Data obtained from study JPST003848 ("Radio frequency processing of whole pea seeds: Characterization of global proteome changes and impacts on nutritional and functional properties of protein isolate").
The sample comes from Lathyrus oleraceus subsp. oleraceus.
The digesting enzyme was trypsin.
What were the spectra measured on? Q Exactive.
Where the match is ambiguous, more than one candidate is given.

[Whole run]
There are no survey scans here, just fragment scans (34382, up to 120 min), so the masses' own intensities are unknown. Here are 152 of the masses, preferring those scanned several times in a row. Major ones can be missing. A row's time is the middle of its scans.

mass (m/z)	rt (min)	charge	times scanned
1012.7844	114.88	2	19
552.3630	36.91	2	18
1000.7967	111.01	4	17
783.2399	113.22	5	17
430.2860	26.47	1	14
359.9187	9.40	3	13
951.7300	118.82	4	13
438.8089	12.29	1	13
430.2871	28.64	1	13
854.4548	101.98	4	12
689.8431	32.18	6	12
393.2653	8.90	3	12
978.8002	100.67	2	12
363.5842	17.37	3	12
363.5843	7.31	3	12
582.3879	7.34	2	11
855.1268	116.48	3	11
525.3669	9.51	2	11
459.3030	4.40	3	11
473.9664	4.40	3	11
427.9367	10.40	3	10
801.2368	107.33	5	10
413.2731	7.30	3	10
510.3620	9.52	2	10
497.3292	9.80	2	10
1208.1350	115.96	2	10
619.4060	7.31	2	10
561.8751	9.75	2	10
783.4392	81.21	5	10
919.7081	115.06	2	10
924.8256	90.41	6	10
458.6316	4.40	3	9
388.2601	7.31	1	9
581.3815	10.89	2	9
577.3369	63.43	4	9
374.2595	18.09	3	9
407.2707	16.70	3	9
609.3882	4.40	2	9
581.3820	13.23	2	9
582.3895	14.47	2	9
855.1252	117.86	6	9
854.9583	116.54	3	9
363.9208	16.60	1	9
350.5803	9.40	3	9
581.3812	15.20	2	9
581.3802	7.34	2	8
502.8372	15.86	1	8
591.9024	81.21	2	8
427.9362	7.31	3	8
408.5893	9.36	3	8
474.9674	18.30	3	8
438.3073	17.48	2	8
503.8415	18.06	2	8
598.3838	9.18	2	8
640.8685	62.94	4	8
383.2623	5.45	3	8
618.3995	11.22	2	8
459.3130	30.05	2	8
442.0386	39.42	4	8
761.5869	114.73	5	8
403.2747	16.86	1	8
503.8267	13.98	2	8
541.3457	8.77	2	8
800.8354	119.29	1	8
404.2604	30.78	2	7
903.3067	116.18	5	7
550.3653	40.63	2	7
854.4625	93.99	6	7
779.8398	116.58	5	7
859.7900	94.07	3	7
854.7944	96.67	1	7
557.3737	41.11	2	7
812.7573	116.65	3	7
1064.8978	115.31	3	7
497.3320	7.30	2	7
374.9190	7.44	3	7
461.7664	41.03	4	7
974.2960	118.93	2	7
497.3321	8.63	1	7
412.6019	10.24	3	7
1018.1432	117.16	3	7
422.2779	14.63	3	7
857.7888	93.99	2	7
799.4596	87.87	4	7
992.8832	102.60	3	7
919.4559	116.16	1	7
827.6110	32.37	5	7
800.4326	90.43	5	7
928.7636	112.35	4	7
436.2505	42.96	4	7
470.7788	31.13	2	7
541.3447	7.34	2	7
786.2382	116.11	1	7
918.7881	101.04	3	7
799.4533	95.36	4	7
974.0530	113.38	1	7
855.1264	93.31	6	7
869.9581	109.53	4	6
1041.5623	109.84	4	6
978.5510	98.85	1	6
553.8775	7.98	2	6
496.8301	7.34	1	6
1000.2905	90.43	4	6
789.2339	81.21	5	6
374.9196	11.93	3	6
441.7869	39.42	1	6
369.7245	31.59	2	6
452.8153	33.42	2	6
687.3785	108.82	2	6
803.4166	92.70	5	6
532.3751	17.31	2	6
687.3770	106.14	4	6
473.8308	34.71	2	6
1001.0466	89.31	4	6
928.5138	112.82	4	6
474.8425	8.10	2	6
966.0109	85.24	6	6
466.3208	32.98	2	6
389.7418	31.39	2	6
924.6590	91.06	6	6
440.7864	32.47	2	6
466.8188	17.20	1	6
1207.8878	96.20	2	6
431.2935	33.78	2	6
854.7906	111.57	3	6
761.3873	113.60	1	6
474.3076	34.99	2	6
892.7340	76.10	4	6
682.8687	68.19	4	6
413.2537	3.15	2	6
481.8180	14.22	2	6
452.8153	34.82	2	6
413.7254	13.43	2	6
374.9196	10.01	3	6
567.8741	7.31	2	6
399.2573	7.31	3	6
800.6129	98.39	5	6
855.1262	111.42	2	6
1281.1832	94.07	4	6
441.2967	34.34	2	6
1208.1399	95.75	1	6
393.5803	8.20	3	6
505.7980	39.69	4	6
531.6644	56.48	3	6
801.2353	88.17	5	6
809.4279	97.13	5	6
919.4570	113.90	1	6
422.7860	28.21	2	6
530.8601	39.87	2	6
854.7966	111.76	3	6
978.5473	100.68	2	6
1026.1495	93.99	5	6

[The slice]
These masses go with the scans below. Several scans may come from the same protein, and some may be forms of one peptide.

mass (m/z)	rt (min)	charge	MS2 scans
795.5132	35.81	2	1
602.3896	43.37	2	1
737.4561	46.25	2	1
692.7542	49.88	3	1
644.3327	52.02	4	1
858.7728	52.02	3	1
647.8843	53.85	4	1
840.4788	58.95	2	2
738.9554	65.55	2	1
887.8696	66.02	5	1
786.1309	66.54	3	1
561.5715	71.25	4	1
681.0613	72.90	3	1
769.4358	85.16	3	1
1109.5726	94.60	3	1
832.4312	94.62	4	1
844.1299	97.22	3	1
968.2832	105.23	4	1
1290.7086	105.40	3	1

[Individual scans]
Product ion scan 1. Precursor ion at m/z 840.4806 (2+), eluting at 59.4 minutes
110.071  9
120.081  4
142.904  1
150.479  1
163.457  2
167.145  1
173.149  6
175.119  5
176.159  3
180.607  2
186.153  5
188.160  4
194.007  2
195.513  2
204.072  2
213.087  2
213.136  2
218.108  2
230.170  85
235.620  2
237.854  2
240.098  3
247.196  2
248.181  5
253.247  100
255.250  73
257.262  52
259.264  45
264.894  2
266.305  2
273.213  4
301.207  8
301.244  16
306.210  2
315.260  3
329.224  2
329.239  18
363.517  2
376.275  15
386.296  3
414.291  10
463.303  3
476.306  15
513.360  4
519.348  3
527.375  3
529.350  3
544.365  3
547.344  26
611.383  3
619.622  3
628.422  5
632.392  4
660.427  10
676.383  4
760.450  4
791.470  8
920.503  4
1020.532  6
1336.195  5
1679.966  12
Hits:
1. [+229.1629]-VFAIMEQQQK[+229.1629], probability 0.99
Fragment ions: immonium F 120.081; cleaved tag 230.170; a1 301.244; b1 329.239; y1 376.275; b2 476.306; a3 519.348; b3 547.344; y3 632.392; b4 660.427; y4 760.450; b5 791.470; b6 920.503; y6 1020.532

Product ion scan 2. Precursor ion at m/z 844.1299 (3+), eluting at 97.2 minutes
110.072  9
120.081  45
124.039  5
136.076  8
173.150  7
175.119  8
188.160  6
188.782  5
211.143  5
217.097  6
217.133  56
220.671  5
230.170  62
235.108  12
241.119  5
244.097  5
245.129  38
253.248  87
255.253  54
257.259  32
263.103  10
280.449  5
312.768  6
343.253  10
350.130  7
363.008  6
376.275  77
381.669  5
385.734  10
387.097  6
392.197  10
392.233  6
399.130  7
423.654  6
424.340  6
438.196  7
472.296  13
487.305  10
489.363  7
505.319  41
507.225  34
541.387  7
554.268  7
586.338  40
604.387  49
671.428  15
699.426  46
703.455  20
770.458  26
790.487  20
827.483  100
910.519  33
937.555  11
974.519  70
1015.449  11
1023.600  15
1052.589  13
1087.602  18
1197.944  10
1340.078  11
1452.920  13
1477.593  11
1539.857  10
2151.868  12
Hits:
1. [+229.1629]-IENLAGM[+15.9949]IPFFDFSVVEK[+229.1629], probability 0.99
Fragment ions: immonium F 120.081; internal-IP 211.143; internal-FS-H2O 217.097; internal-PF-CO 217.133; cleaved tag 230.170; internal-FS 235.108; internal-PF 245.129; internal-FD 263.103; b1 343.253; y1 376.275; internal-PFF 392.197; b2 472.296; y2-H2O 487.305; y2 505.319; internal-PFFD 507.225; b3 586.338; y3 604.387; a4 671.428; b4 699.426; y4 703.455; b5 770.458; y5 790.487; b6 827.483; b7-CH4SO 910.519; y6 937.555; b7 974.519; b8-CH4SO 1023.600; y7 1052.589; b8 1087.602

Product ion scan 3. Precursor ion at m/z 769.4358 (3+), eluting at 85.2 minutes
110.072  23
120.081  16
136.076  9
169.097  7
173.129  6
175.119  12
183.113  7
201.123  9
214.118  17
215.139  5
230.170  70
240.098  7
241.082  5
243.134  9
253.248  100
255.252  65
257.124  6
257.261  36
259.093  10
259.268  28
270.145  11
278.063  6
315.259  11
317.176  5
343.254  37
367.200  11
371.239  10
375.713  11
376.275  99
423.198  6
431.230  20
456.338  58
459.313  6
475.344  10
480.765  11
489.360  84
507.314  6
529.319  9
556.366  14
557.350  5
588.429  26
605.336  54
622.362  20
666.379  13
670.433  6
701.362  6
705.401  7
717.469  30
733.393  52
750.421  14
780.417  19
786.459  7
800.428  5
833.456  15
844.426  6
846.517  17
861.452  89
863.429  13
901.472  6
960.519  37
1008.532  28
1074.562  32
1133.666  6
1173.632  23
Hits:
1. [+229.1629]-IIC[+45.9877]QQVNVSSLEEVIK[+229.1629], probability 0.90
Fragment ions: internal-SL-CO 173.129; internal-SL-H2O 183.113; internal-SL 201.123; internal-VN 214.118; internal-LE-CO 215.139; cleaved tag 230.170; internal-EE-H2O 241.082; internal-LE 243.134; internal-QQ 257.124; internal-EE 259.093; internal-C[+45.9877]Q 278.063; a1 315.259; b1 343.254; y1 376.275; b2 456.338; y2 489.360; y3 588.429; b3 605.336; a4 705.401; y4 717.469; b4 733.393; a5 833.456; b5-NH3 844.426; y5 846.517; b5 861.452; b6 960.519; b7 1074.562; y8 1133.666; b8 1173.632

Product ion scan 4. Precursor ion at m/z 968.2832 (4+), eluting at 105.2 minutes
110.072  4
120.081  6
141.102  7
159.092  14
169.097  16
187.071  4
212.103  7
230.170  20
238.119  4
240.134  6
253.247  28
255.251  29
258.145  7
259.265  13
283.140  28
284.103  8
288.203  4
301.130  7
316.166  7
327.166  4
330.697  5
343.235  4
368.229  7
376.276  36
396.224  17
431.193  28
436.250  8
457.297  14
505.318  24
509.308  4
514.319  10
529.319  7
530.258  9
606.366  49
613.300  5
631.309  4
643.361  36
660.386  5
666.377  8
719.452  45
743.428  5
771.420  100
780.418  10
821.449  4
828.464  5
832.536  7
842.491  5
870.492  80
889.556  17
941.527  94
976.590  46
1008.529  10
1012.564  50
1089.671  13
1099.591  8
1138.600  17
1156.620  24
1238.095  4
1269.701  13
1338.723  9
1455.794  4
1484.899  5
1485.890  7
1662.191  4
Hits:
1. [+229.1629]-GGLGEQVAASGISVWNPAFDVTPANLISGIITEK[+229.1629], probability 0.99
Fragment ions: immonium F 120.081; internal-PA-CO 141.102; immonium W 159.092; internal-PA 169.097; internal-GE 187.071; internal-NP 212.103; cleaved tag 230.170; internal-SGI-H2O 240.134; internal-SGI 258.145; internal-NPA 283.140; internal-WN 301.130; internal-PAF 316.166; y1 376.276; internal-PANL 396.224; internal-PAFD 431.193; b3 457.297; y2 505.318; internal-PANLI 509.308; b4 514.319; internal-PAFDV 530.258; y3 606.366; internal-PAFDVT 631.309; b5 643.361; y4 719.452; a6 743.428; b6 771.420; y5 832.536; a7 842.491; b7 870.492; y6 889.556; b8 941.527; y7 976.590; b9 1012.564; y8 1089.671; b10 1099.591; b11-H2O 1138.600; b11 1156.620; b12 1269.701; b13-H2O 1338.723; b14 1455.794; y12 1484.899

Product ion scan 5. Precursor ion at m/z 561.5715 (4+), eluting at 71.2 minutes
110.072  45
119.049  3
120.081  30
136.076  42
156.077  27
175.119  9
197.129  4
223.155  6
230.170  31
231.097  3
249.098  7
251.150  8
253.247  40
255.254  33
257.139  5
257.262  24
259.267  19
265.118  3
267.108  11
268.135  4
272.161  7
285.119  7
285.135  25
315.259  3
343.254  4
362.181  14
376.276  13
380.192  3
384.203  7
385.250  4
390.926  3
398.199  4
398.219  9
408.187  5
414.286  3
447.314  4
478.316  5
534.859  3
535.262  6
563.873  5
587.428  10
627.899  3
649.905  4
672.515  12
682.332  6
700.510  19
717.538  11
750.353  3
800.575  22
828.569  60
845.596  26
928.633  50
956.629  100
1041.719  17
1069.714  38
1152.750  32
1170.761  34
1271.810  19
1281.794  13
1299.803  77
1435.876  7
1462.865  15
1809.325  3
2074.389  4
Hits:
1. [+229.1629]-K[+229.1629]LQQLTEYVFHLEH, probability 0.99
Fragment ions: immonium H 110.072; immonium F 120.081; immonium Y 136.076; y1 156.077; internal-HL-CO 223.155; cleaved tag 230.170; internal-TE 231.097; internal-HL 251.150; internal-FH-CO 257.139; y2-H2O 267.108; y4 2+ 268.135; y2 285.119; internal-FH 285.135; y3-H2O 380.192; internal-VFH 384.203; y3 398.199; internal-FHL 398.219; y4 535.262; b1 587.428; a2 672.515; y5 682.332; b2 700.510; a3 800.575; b3 828.569; a4 928.633; b4 956.629; a5 1041.719; b5 1069.714; b6-H2O 1152.750; b6 1170.761; a7 1271.810; b7-H2O 1281.794; b7 1299.803; b8 1462.865

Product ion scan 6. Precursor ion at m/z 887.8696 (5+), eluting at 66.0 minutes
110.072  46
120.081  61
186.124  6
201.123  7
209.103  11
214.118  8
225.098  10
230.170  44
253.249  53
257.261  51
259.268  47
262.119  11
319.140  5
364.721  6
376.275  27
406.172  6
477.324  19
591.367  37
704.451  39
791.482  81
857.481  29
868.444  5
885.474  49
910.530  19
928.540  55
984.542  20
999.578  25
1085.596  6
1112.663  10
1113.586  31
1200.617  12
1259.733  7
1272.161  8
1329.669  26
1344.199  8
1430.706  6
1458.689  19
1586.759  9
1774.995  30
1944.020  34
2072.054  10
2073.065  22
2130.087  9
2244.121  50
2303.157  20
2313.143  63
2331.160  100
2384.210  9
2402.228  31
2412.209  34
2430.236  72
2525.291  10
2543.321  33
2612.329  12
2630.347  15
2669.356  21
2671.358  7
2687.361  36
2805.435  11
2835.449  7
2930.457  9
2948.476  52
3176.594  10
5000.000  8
Hits:
1. [+229.1629]-RGGQQEVESEEQK[+229.1629]EGNSVLSGFNVEFLAHSLNTK[+229.1629], probability 0.99
Fragment ions: immonium H 110.072; immonium F 120.081; internal-NV-CO 186.124; internal-LS 201.123; internal-AH 209.103; internal-NV 214.118; internal-HS 225.098; cleaved tag 230.170; internal-FN 262.119; internal-GFN 319.140; y1 376.275; internal-SGFN 406.172; y2 477.324; y3 591.367; y4 704.451; y5 791.482; a6 857.481; b6-NH3 868.444; b6 885.474; y6-H2O 910.530; y6 928.540; b7 984.542; y7 999.578; a8 1085.596; y8 1112.663; b8 1113.586; b9 1200.617; y9 1259.733; b19 2+ 1272.161; b10 1329.669; b12 1586.759; b13 1944.020; b14 2073.065; b15 2130.087; b16 2244.121; a17 2303.157; b17-H2O 2313.143; b17 2331.160; a18 2402.228; b18-H2O 2412.209; b18 2430.236; b19-H2O 2525.291; b19 2543.321; b20-H2O 2612.329; b20 2630.347; b21-H2O 2669.356; b21 2687.361; b23-H2O 2930.457; b23 2948.476; b25 3176.594

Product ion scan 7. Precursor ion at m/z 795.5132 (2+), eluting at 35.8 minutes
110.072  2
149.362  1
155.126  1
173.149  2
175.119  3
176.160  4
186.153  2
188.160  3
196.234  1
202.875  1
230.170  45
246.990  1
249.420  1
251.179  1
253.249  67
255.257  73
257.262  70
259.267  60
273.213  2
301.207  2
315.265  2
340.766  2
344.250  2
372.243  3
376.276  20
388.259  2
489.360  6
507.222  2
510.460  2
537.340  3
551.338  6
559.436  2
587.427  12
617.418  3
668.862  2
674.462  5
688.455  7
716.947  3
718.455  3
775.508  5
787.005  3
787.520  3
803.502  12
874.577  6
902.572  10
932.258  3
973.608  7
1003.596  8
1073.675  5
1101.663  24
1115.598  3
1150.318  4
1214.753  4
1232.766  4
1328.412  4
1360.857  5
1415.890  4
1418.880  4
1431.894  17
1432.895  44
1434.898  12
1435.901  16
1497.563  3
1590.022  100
Hits:
1. [+229.1629]-K[+229.1629]SEVAQIK[+229.1629], probability 0.99
Fragment ions: cleaved tag 230.170; y1 376.276; y2 489.360; b6 2+ 551.338; a1 559.436; b1 587.427; y3 617.418; b2 674.462; y4 688.455; a3 775.508; prec-NH3 2+ 787.005; y5 787.520; b3 803.502; a4 874.577; b4 902.572; b5 973.608; y7 1003.596; a6 1073.675; b6 1101.663; b7 1214.753; prec 1590.022

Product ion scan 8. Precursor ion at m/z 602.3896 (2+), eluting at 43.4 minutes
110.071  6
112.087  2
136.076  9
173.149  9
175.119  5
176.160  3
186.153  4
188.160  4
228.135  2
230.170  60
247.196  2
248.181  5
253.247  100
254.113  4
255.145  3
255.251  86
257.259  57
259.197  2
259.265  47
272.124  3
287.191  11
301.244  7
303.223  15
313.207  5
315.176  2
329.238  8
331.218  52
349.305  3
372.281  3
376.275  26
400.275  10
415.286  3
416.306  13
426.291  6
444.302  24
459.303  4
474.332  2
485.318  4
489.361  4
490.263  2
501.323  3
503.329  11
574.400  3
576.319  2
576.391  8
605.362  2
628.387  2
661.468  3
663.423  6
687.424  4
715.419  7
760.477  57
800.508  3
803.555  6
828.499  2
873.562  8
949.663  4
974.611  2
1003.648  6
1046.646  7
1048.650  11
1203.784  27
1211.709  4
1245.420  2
Hits:
1. [+229.1629]-TIPSSIK[+229.1629], probability 0.90
Fragment ions: cleaved tag 230.170; internal-PSS-H2O 254.113; internal-PSS 272.124; a1 303.223; b1 331.218; y1 376.275; a2 416.306; b2-H2O 426.291; b2 444.302; y2 489.361; y3 576.391; b4 628.387; y4 663.423; a5 687.424; b5 715.419; y5 760.477; a6 800.508; b6 828.499; y6 873.562

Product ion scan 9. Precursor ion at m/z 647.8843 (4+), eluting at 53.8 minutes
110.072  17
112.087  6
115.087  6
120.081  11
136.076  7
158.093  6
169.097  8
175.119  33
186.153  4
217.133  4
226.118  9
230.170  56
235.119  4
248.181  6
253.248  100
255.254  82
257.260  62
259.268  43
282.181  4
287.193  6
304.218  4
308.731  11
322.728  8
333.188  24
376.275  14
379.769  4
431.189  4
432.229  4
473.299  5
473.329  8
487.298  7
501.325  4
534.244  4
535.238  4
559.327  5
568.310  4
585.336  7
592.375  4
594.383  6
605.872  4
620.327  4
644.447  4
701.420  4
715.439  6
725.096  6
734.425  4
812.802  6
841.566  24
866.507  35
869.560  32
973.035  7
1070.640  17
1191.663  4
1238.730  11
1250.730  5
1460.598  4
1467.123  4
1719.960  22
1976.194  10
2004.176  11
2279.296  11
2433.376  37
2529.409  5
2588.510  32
Hits:
1. [+229.1629]-GK[+229.1629]PQPPFEQVRPALPALER, probability 0.90
Fragment ions: immonium R-NH3 112.087; immonium F 120.081; y1-NH3 158.093; y1 175.119; cleaved tag 230.170; internal-PAL 282.181; b1 287.193; b2 2+ 322.728; y5-NH3 568.310; y5 585.336; b7 2+ 605.872; b2 644.447; b9 2+ 734.425; a4 841.566; y8 866.507; b4 869.560; y17 2+ 973.035; y15 1719.960; a14 1976.194; b14 2004.176; prec 2588.510

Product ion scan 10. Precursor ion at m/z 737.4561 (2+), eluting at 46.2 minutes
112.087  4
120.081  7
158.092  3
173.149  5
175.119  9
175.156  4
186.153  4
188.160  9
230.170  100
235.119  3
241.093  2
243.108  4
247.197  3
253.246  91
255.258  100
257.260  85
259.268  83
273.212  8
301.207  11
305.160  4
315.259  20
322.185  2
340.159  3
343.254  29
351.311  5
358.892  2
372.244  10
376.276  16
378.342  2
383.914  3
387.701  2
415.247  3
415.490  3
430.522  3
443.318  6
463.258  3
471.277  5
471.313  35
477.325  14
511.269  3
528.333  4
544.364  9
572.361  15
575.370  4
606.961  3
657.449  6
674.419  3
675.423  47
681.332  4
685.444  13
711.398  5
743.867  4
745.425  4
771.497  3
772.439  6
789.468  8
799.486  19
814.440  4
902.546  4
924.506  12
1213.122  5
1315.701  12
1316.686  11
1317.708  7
Hits:
1. [+229.1629]-IQTLNPTTK[+229.1629], probability 0.99
Fragment ions: cleaved tag 230.170; a1 315.259; b1 343.254; y1 376.276; a2 443.318; b2 471.313; y2 477.325; a3 544.364; b3 572.361; a4 657.449; y4 675.423; b4 685.444; a5 771.497; y5-NH3 772.439; y5 789.468; b5 799.486; y6 902.546

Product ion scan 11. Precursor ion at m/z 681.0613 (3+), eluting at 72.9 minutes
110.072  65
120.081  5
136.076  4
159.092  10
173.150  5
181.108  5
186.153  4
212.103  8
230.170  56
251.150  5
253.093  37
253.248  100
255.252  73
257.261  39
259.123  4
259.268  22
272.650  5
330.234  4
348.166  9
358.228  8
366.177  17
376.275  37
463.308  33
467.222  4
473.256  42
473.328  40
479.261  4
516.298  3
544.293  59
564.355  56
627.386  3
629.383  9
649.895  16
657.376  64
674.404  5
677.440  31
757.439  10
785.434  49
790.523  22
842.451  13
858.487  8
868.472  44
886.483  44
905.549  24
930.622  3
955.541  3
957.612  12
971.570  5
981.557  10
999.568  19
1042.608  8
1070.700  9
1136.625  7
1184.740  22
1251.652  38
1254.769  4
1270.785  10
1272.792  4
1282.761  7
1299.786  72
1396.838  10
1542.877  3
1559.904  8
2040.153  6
Hits:
1. [+229.1629]-QDALQTLHDLITSK[+229.1629], probability 0.99
Fragment ions: immonium H 110.072; cleaved tag 230.170; internal-LH 251.150; internal-HD 253.093; a1 330.234; b1 358.228; internal-LHD 366.177; y1 376.275; y2 463.308; internal-TLHD 467.222; b2 473.256; internal-LHDL 479.261; a3 516.298; b3 544.293; y3 564.355; a4 629.383; b4 657.376; y4 677.440; a5 757.439; b5 785.434; y5 790.523; a6 858.487; b6-H2O 868.472; b6 886.483; y6 905.549; a7 971.570; b7-H2O 981.557; b7 999.568; y7 1042.608; b8 1136.625; b9 1251.652

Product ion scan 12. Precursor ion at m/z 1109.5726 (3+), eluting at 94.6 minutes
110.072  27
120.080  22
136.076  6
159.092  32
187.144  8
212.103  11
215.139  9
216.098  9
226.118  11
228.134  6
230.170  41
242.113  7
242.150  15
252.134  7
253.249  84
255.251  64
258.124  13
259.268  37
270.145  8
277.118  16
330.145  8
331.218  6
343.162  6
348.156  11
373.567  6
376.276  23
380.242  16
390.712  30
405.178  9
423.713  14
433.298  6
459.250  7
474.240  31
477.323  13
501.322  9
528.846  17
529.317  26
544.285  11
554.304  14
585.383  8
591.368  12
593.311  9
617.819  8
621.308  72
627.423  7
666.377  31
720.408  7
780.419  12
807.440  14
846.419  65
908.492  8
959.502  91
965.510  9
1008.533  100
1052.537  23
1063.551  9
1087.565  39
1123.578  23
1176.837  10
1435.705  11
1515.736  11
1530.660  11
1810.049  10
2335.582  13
Hits:
1. [+229.1629]-EDFPQLQFEAAWALTNIASGTSENTK[+229.1629], probability 0.99
Fragment ions: immonium F 120.080; immonium W 159.092; internal-ASG 216.098; cleaved tag 230.170; internal-FEA-H2O 330.145; a1 331.218; internal-FEA 348.156; y1 376.276; internal-QFE 405.178; b2 474.240; y2 477.323; y3 591.368; a3 593.311; b3 621.308; y4 720.408; y5 807.440; b5 846.419; y6 908.492; b6 959.502; y7 965.510; y8 1052.537; b7 1087.565; y9 1123.578

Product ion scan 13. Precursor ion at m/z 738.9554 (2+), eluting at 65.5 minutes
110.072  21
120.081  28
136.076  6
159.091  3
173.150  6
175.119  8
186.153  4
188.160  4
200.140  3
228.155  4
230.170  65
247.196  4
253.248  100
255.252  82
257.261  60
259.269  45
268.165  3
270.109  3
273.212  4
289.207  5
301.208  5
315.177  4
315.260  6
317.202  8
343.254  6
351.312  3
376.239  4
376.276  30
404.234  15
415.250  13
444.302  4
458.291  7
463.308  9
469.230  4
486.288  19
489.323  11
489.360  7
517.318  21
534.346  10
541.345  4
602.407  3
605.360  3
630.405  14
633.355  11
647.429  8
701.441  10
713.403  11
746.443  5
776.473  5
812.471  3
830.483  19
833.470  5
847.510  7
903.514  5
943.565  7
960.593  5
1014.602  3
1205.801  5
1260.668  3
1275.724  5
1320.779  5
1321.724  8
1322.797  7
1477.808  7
Hits:
1. [+229.1629]-SSLLAELASK[+229.1629], probability 0.99
Fragment ions: cleaved tag 230.170; a1 289.207; b1 317.202; a2 376.239; y1 376.276; b2 404.234; y6-H2O 2+ 415.250; y2 463.308; a3 489.323; b3 517.318; y3 534.346; a4 602.407; b4 630.405; y4 647.429; b5 701.441; y5 776.473; b6-H2O 812.471; b6 830.483; y6 847.510; b7 943.565; y7 960.593; b8 1014.602

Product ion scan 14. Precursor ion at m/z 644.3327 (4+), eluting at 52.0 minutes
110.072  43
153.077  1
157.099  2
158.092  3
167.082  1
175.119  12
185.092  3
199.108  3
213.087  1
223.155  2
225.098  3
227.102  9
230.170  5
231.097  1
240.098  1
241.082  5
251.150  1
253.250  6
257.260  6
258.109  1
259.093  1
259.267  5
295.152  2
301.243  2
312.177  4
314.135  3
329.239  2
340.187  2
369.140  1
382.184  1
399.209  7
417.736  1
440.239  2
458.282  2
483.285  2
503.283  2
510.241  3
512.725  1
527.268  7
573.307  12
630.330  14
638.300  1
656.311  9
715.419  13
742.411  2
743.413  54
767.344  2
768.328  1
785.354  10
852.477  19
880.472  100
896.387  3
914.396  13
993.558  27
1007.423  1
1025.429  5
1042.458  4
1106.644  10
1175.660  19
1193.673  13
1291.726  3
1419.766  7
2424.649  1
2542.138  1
Hits:
1. [+229.1629]-VEDGLHIISPELQEEEQSHR, probability 0.99
Fragment ions: immonium H 110.072; y1-NH3 158.092; internal-SP-H2O 167.082; y1 175.119; internal-SP 185.092; internal-PE-CO 199.108; internal-LH-CO 223.155; internal-SH 225.098; internal-PE 227.102; cleaved tag 230.170; internal-EE-CO 231.097; internal-QE-H2O 240.098; internal-EE-H2O 241.082; internal-LH 251.150; internal-QE 258.109; internal-EE 259.093; y2-NH3 295.152; a1 301.243; y2 312.177; internal-SPE 314.135; b1 329.239; internal-PEL 340.187; y3-NH3 382.184; y3 399.209; b2 458.282; y4-NH3 510.241; y8-H2O 2+ 512.725; y4 527.268; b3 573.307; b4 630.330; y5-H2O 638.300; y5 656.311; a5 715.419; b5 743.413; y6-H2O 767.344; y6-NH3 768.328; y6 785.354; a6 852.477; b6 880.472; y7-H2O 896.387; y7 914.396; b7 993.558; y8-NH3 1025.429; y8 1042.458; b8 1106.644; b9-H2O 1175.660; b9 1193.673; b11 1419.766

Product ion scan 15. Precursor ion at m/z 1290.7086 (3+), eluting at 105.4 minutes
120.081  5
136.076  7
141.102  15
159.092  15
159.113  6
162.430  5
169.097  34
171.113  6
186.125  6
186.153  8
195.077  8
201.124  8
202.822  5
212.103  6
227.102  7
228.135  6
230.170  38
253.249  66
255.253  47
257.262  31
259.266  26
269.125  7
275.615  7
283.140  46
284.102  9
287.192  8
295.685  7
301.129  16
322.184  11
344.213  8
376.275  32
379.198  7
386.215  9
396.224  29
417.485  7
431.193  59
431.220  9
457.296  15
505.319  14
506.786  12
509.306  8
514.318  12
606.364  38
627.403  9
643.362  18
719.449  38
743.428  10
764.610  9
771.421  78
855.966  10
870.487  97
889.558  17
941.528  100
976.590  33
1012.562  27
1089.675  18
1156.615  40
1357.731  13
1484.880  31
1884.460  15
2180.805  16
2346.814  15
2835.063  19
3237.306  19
Same neutral mass as scan 4, at another charge and at about the same time. Shared peaks include scan 4's y1, y2, y3, y4, y6, y7, y8 and y12.
Hits:
1. [+229.1629]-GGLGEQVAASGISVWNPAFDVTPANLISGIITEK[+229.1629], probability 0.99
Fragment ions: immonium F 120.081; internal-PA-CO 141.102; immonium W 159.092; internal-PA 169.097; internal-GL 171.113; internal-IS 201.124; internal-NP 212.103; internal-QV 228.135; cleaved tag 230.170; internal-NPA 283.140; b1 287.192; internal-WN 301.129; b2 344.213; y1 376.275; internal-PANL 396.224; internal-PAFD 431.193; b3 457.296; y2 505.319; internal-PANLI 509.306; b4 514.318; y3 606.364; b5 643.362; y4 719.449; a6 743.428; b6 771.421; b7 870.487; y6 889.558; b8 941.528; y7 976.590; b9 1012.562; y8 1089.675; b11 1156.615; y12 1484.880

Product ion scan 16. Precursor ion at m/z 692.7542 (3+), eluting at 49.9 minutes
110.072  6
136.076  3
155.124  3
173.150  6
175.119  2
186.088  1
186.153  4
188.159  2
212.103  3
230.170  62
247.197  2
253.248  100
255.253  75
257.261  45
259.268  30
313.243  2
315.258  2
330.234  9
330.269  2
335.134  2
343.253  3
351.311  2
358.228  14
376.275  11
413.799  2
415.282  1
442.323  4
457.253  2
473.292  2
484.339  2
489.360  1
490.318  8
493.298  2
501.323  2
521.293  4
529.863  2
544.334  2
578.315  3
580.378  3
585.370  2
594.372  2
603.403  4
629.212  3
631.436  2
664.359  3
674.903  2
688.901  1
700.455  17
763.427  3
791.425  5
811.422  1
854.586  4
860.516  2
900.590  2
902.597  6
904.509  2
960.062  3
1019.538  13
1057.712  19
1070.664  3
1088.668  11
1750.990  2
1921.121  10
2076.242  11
Hits:
1. [+229.1629]-QYGNVLDK[+229.1629]PLNK[+229.1629], probability 0.99
Fragment ions: immonium Y 136.076; cleaved tag 230.170; a1 330.234; internal-YGN 335.134; b1 358.228; y1 376.275; y2-NH3 473.292; y2 490.318; a2 493.298; b2 521.293; b3 578.315; y3 603.403; b8 2+ 688.901; y4 700.455; a5 763.427; b5 791.425; b6 904.509; b7 1019.538; y5 1057.712; prec 2076.242

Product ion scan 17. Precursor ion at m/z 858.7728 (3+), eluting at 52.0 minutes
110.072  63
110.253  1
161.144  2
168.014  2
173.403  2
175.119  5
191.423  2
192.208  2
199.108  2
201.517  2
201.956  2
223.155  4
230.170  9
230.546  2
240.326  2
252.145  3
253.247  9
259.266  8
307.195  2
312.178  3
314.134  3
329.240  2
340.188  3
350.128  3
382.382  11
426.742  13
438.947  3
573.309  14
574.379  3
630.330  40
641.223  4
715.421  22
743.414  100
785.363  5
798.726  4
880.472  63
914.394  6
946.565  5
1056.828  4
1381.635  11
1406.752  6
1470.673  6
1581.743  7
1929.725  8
Same neutral mass as scan 14, at another charge and at about the same time. Shared peaks include that scan's b1, b3, b4, b5, b6, y1, y2 and y7.
Hits:
1. [+229.1629]-VEDGLHIISPELQEEEQSHR, probability 0.99
Fragment ions: immonium H 110.072; y1 175.119; cleaved tag 230.170; y2 312.178; internal-SPE 314.134; b1 329.240; internal-PEL 340.188; b3 573.309; b4 630.330; a5 715.421; b5 743.414; b6 880.472; y7 914.394; y11 1381.635; y13 1581.743

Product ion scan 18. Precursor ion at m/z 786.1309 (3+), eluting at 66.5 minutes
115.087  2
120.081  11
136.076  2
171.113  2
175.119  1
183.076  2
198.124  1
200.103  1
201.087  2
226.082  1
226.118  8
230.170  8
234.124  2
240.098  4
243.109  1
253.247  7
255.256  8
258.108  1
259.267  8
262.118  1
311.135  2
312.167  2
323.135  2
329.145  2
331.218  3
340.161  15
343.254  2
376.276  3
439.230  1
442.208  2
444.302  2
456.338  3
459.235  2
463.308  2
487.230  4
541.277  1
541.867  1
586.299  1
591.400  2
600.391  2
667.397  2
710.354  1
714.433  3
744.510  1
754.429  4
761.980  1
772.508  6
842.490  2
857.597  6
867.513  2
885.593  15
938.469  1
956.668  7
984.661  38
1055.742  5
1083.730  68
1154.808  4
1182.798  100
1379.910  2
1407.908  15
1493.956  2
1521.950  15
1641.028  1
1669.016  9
Hits:
1. [+229.1629]-K[+229.1629]GQLVVVPQNFVVSQQAG, probability 0.90
Fragment ions: immonium F 120.081; internal-PQ-CO 198.124; internal-QA 200.103; internal-PQ 226.118; cleaved tag 230.170; internal-NF-CO 234.124; internal-QN 243.109; y3-NH3 258.108; internal-NF 262.118; internal-PQN 340.161; internal-VPQN 439.230; internal-PQNF 487.230; internal-PQNFV 586.299; a3 744.510; b3 772.508; a4 857.597; b4 885.593; a5 956.668; b5 984.661; b6 1083.730; a7 1154.808; b7 1182.798; a9 1379.910; b9 1407.908; a10 1493.956; b10 1521.950; a11 1641.028; b11 1669.016

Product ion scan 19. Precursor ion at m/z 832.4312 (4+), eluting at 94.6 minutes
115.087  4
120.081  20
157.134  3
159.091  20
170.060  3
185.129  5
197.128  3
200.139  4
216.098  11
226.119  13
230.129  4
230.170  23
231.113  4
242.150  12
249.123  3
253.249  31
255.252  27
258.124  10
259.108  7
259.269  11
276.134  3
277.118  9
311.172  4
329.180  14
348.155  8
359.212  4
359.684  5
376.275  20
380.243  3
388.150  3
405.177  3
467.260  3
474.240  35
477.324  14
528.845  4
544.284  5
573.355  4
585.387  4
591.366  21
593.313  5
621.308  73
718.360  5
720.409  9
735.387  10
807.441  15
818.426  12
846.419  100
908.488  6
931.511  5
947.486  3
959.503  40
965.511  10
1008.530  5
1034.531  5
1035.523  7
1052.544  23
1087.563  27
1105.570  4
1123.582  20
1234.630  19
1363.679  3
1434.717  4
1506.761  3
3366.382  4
Same neutral mass as scan 12, at another charge and at about the same time. Recurring here: that scan's y2, y3, y4, y5, y6, y7, y8 and y9.
Hits:
1. [+229.1629]-EDFPQLQFEAAWALTNIASGTSENTK[+229.1629], probability 0.99
Fragment ions: immonium F 120.081; internal-AL-CO 157.134; immonium W 159.091; internal-AL 185.129; internal-TN 216.098; internal-PQ 226.119; internal-AW-CO 230.129; cleaved tag 230.170; internal-QL 242.150; internal-FE-CO 249.123; internal-AW 258.124; internal-FE-H2O 259.108; internal-QF 276.134; internal-FE 277.118; internal-LTN-H2O 311.172; internal-LTN 329.180; internal-FEA 348.155; b1 359.212; y1 376.275; internal-QFE 405.177; internal-PQLQ 467.260; b2 474.240; y2 477.324; y3-H2O 573.355; y3 591.366; a3 593.313; b3 621.308; b4 718.360; y4 720.409; y5 807.441; a5 818.426; b5 846.419; y6 908.488; a6 931.511; b6 959.503; y7 965.511; y8-H2O 1034.531; y8-NH3 1035.523; y8 1052.544; b7 1087.563; y9-H2O 1105.570; y9 1123.582; b8 1234.630; b9 1363.679; b10 1434.717

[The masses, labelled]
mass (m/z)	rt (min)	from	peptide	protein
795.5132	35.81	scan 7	[+229.1629]-K[+229.1629]SEVAQIK[+229.1629]	Cupin type-1 domain-containing protein (A0A9D4W4Y0)
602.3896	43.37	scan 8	[+229.1629]-TIPSSIK[+229.1629]	COP9 signalosome complex subunit 8 (A0A9D5H172)
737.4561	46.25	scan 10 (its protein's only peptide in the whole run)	[+229.1629]-IQTLNPTTK[+229.1629]	Uncharacterized protein (A0A9D4YGR3) (rests on one peptide)
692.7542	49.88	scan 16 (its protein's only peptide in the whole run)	[+229.1629]-QYGNVLDK[+229.1629]PLNK[+229.1629]	Trafficking protein particle complex subunit 5 (A0A9D5AJ56) (rests on one peptide)
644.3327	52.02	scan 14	[+229.1629]-VEDGLHIISPELQEEEQSHR	Cupin type-1 domain-containing protein (A0A9D4W4Y0)
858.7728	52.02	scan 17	[+229.1629]-VEDGLHIISPELQEEEQSHR	Cupin type-1 domain-containing protein (A0A9D4W4Y0)
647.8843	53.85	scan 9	[+229.1629]-GK[+229.1629]PQPPFEQVRPALPALER	Importin subunit alpha (A0A9D5BN01)
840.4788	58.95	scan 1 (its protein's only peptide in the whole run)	[+229.1629]-VFAIMEQQQK[+229.1629]	Anticodon-binding domain-containing protein (A0A9D4W8E6) (rests on one peptide)
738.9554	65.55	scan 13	[+229.1629]-SSLLAELASK[+229.1629]	Eukaryotic translation initiation factor 3 subunit A (A0A9D4XU20)
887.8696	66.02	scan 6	[+229.1629]-RGGQQEVESEEQK[+229.1629]EGNSVLSGFNVEFLAHSLNTK[+229.1629]	Cupin type-1 domain-containing protein (A0A9D4W4Y0)
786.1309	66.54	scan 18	[+229.1629]-K[+229.1629]GQLVVVPQNFVVSQQAG	Cupin type-1 domain-containing protein (A0A9D4W4Y0)
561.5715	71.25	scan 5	[+229.1629]-K[+229.1629]LQQLTEYVFHLEH	COP9 signalosome complex subunit 8 (A0A9D5H172)
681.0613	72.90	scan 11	[+229.1629]-QDALQTLHDLITSK[+229.1629]	Eukaryotic translation initiation factor 3 subunit A (A0A9D4XU20)
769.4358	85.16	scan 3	[+229.1629]-IIC[+45.9877]QQVNVSSLEEVIK[+229.1629]	Eukaryotic translation initiation factor 3 subunit A (A0A9D4XU20)
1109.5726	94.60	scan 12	[+229.1629]-EDFPQLQFEAAWALTNIASGTSENTK[+229.1629]	Importin subunit alpha (A0A9D5BN01)
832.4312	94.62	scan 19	[+229.1629]-EDFPQLQFEAAWALTNIASGTSENTK[+229.1629]	Importin subunit alpha (A0A9D5BN01)
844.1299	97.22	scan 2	[+229.1629]-IENLAGM[+15.9949]IPFFDFSVVEK[+229.1629]	Eukaryotic translation initiation factor 3 subunit A (A0A9D4XU20)
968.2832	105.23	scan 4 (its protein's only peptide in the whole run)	[+229.1629]-GGLGEQVAASGISVWNPAFDVTPANLISGIITEK[+229.1629]	Methylthioribose-1-phosphate isomerase (A0A9D5BKZ2) (rests on one peptide)
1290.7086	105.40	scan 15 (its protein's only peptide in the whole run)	[+229.1629]-GGLGEQVAASGISVWNPAFDVTPANLISGIITEK[+229.1629]	Methylthioribose-1-phosphate isomerase (A0A9D5BKZ2) (rests on one peptide)

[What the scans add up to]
- Scans 2, 3, 11 and 13: 4 peptides of Eukaryotic translation initiation factor 3 subunit A (KIW84_031807, A0A9D4XU20). These scans cover residues 24-37, 75-90, 375-384 and 467-484 of its 956 residues.
- Scans 5 and 8: 2 peptides of COP9 signalosome complex subunit 8 (KIW84_015797, A0A9D5H172). These scans cover residues 64-70 and 184-197 of its 197 residues.
- Scans 6, 7, 14, 17 and 18: 4 peptides of Cupin type-1 domain-containing protein (KIW84_061704, A0A9D4W4Y0). These scans cover residues 219-252, 272-291, 493-510 and 551-558 of its 572 residues.
- Scans 9, 12 and 19: 2 peptides of Importin subunit alpha (KIW84_014366, A0A9D5BN01). These scans cover residues 127-152 and 231-249 of its 529 residues.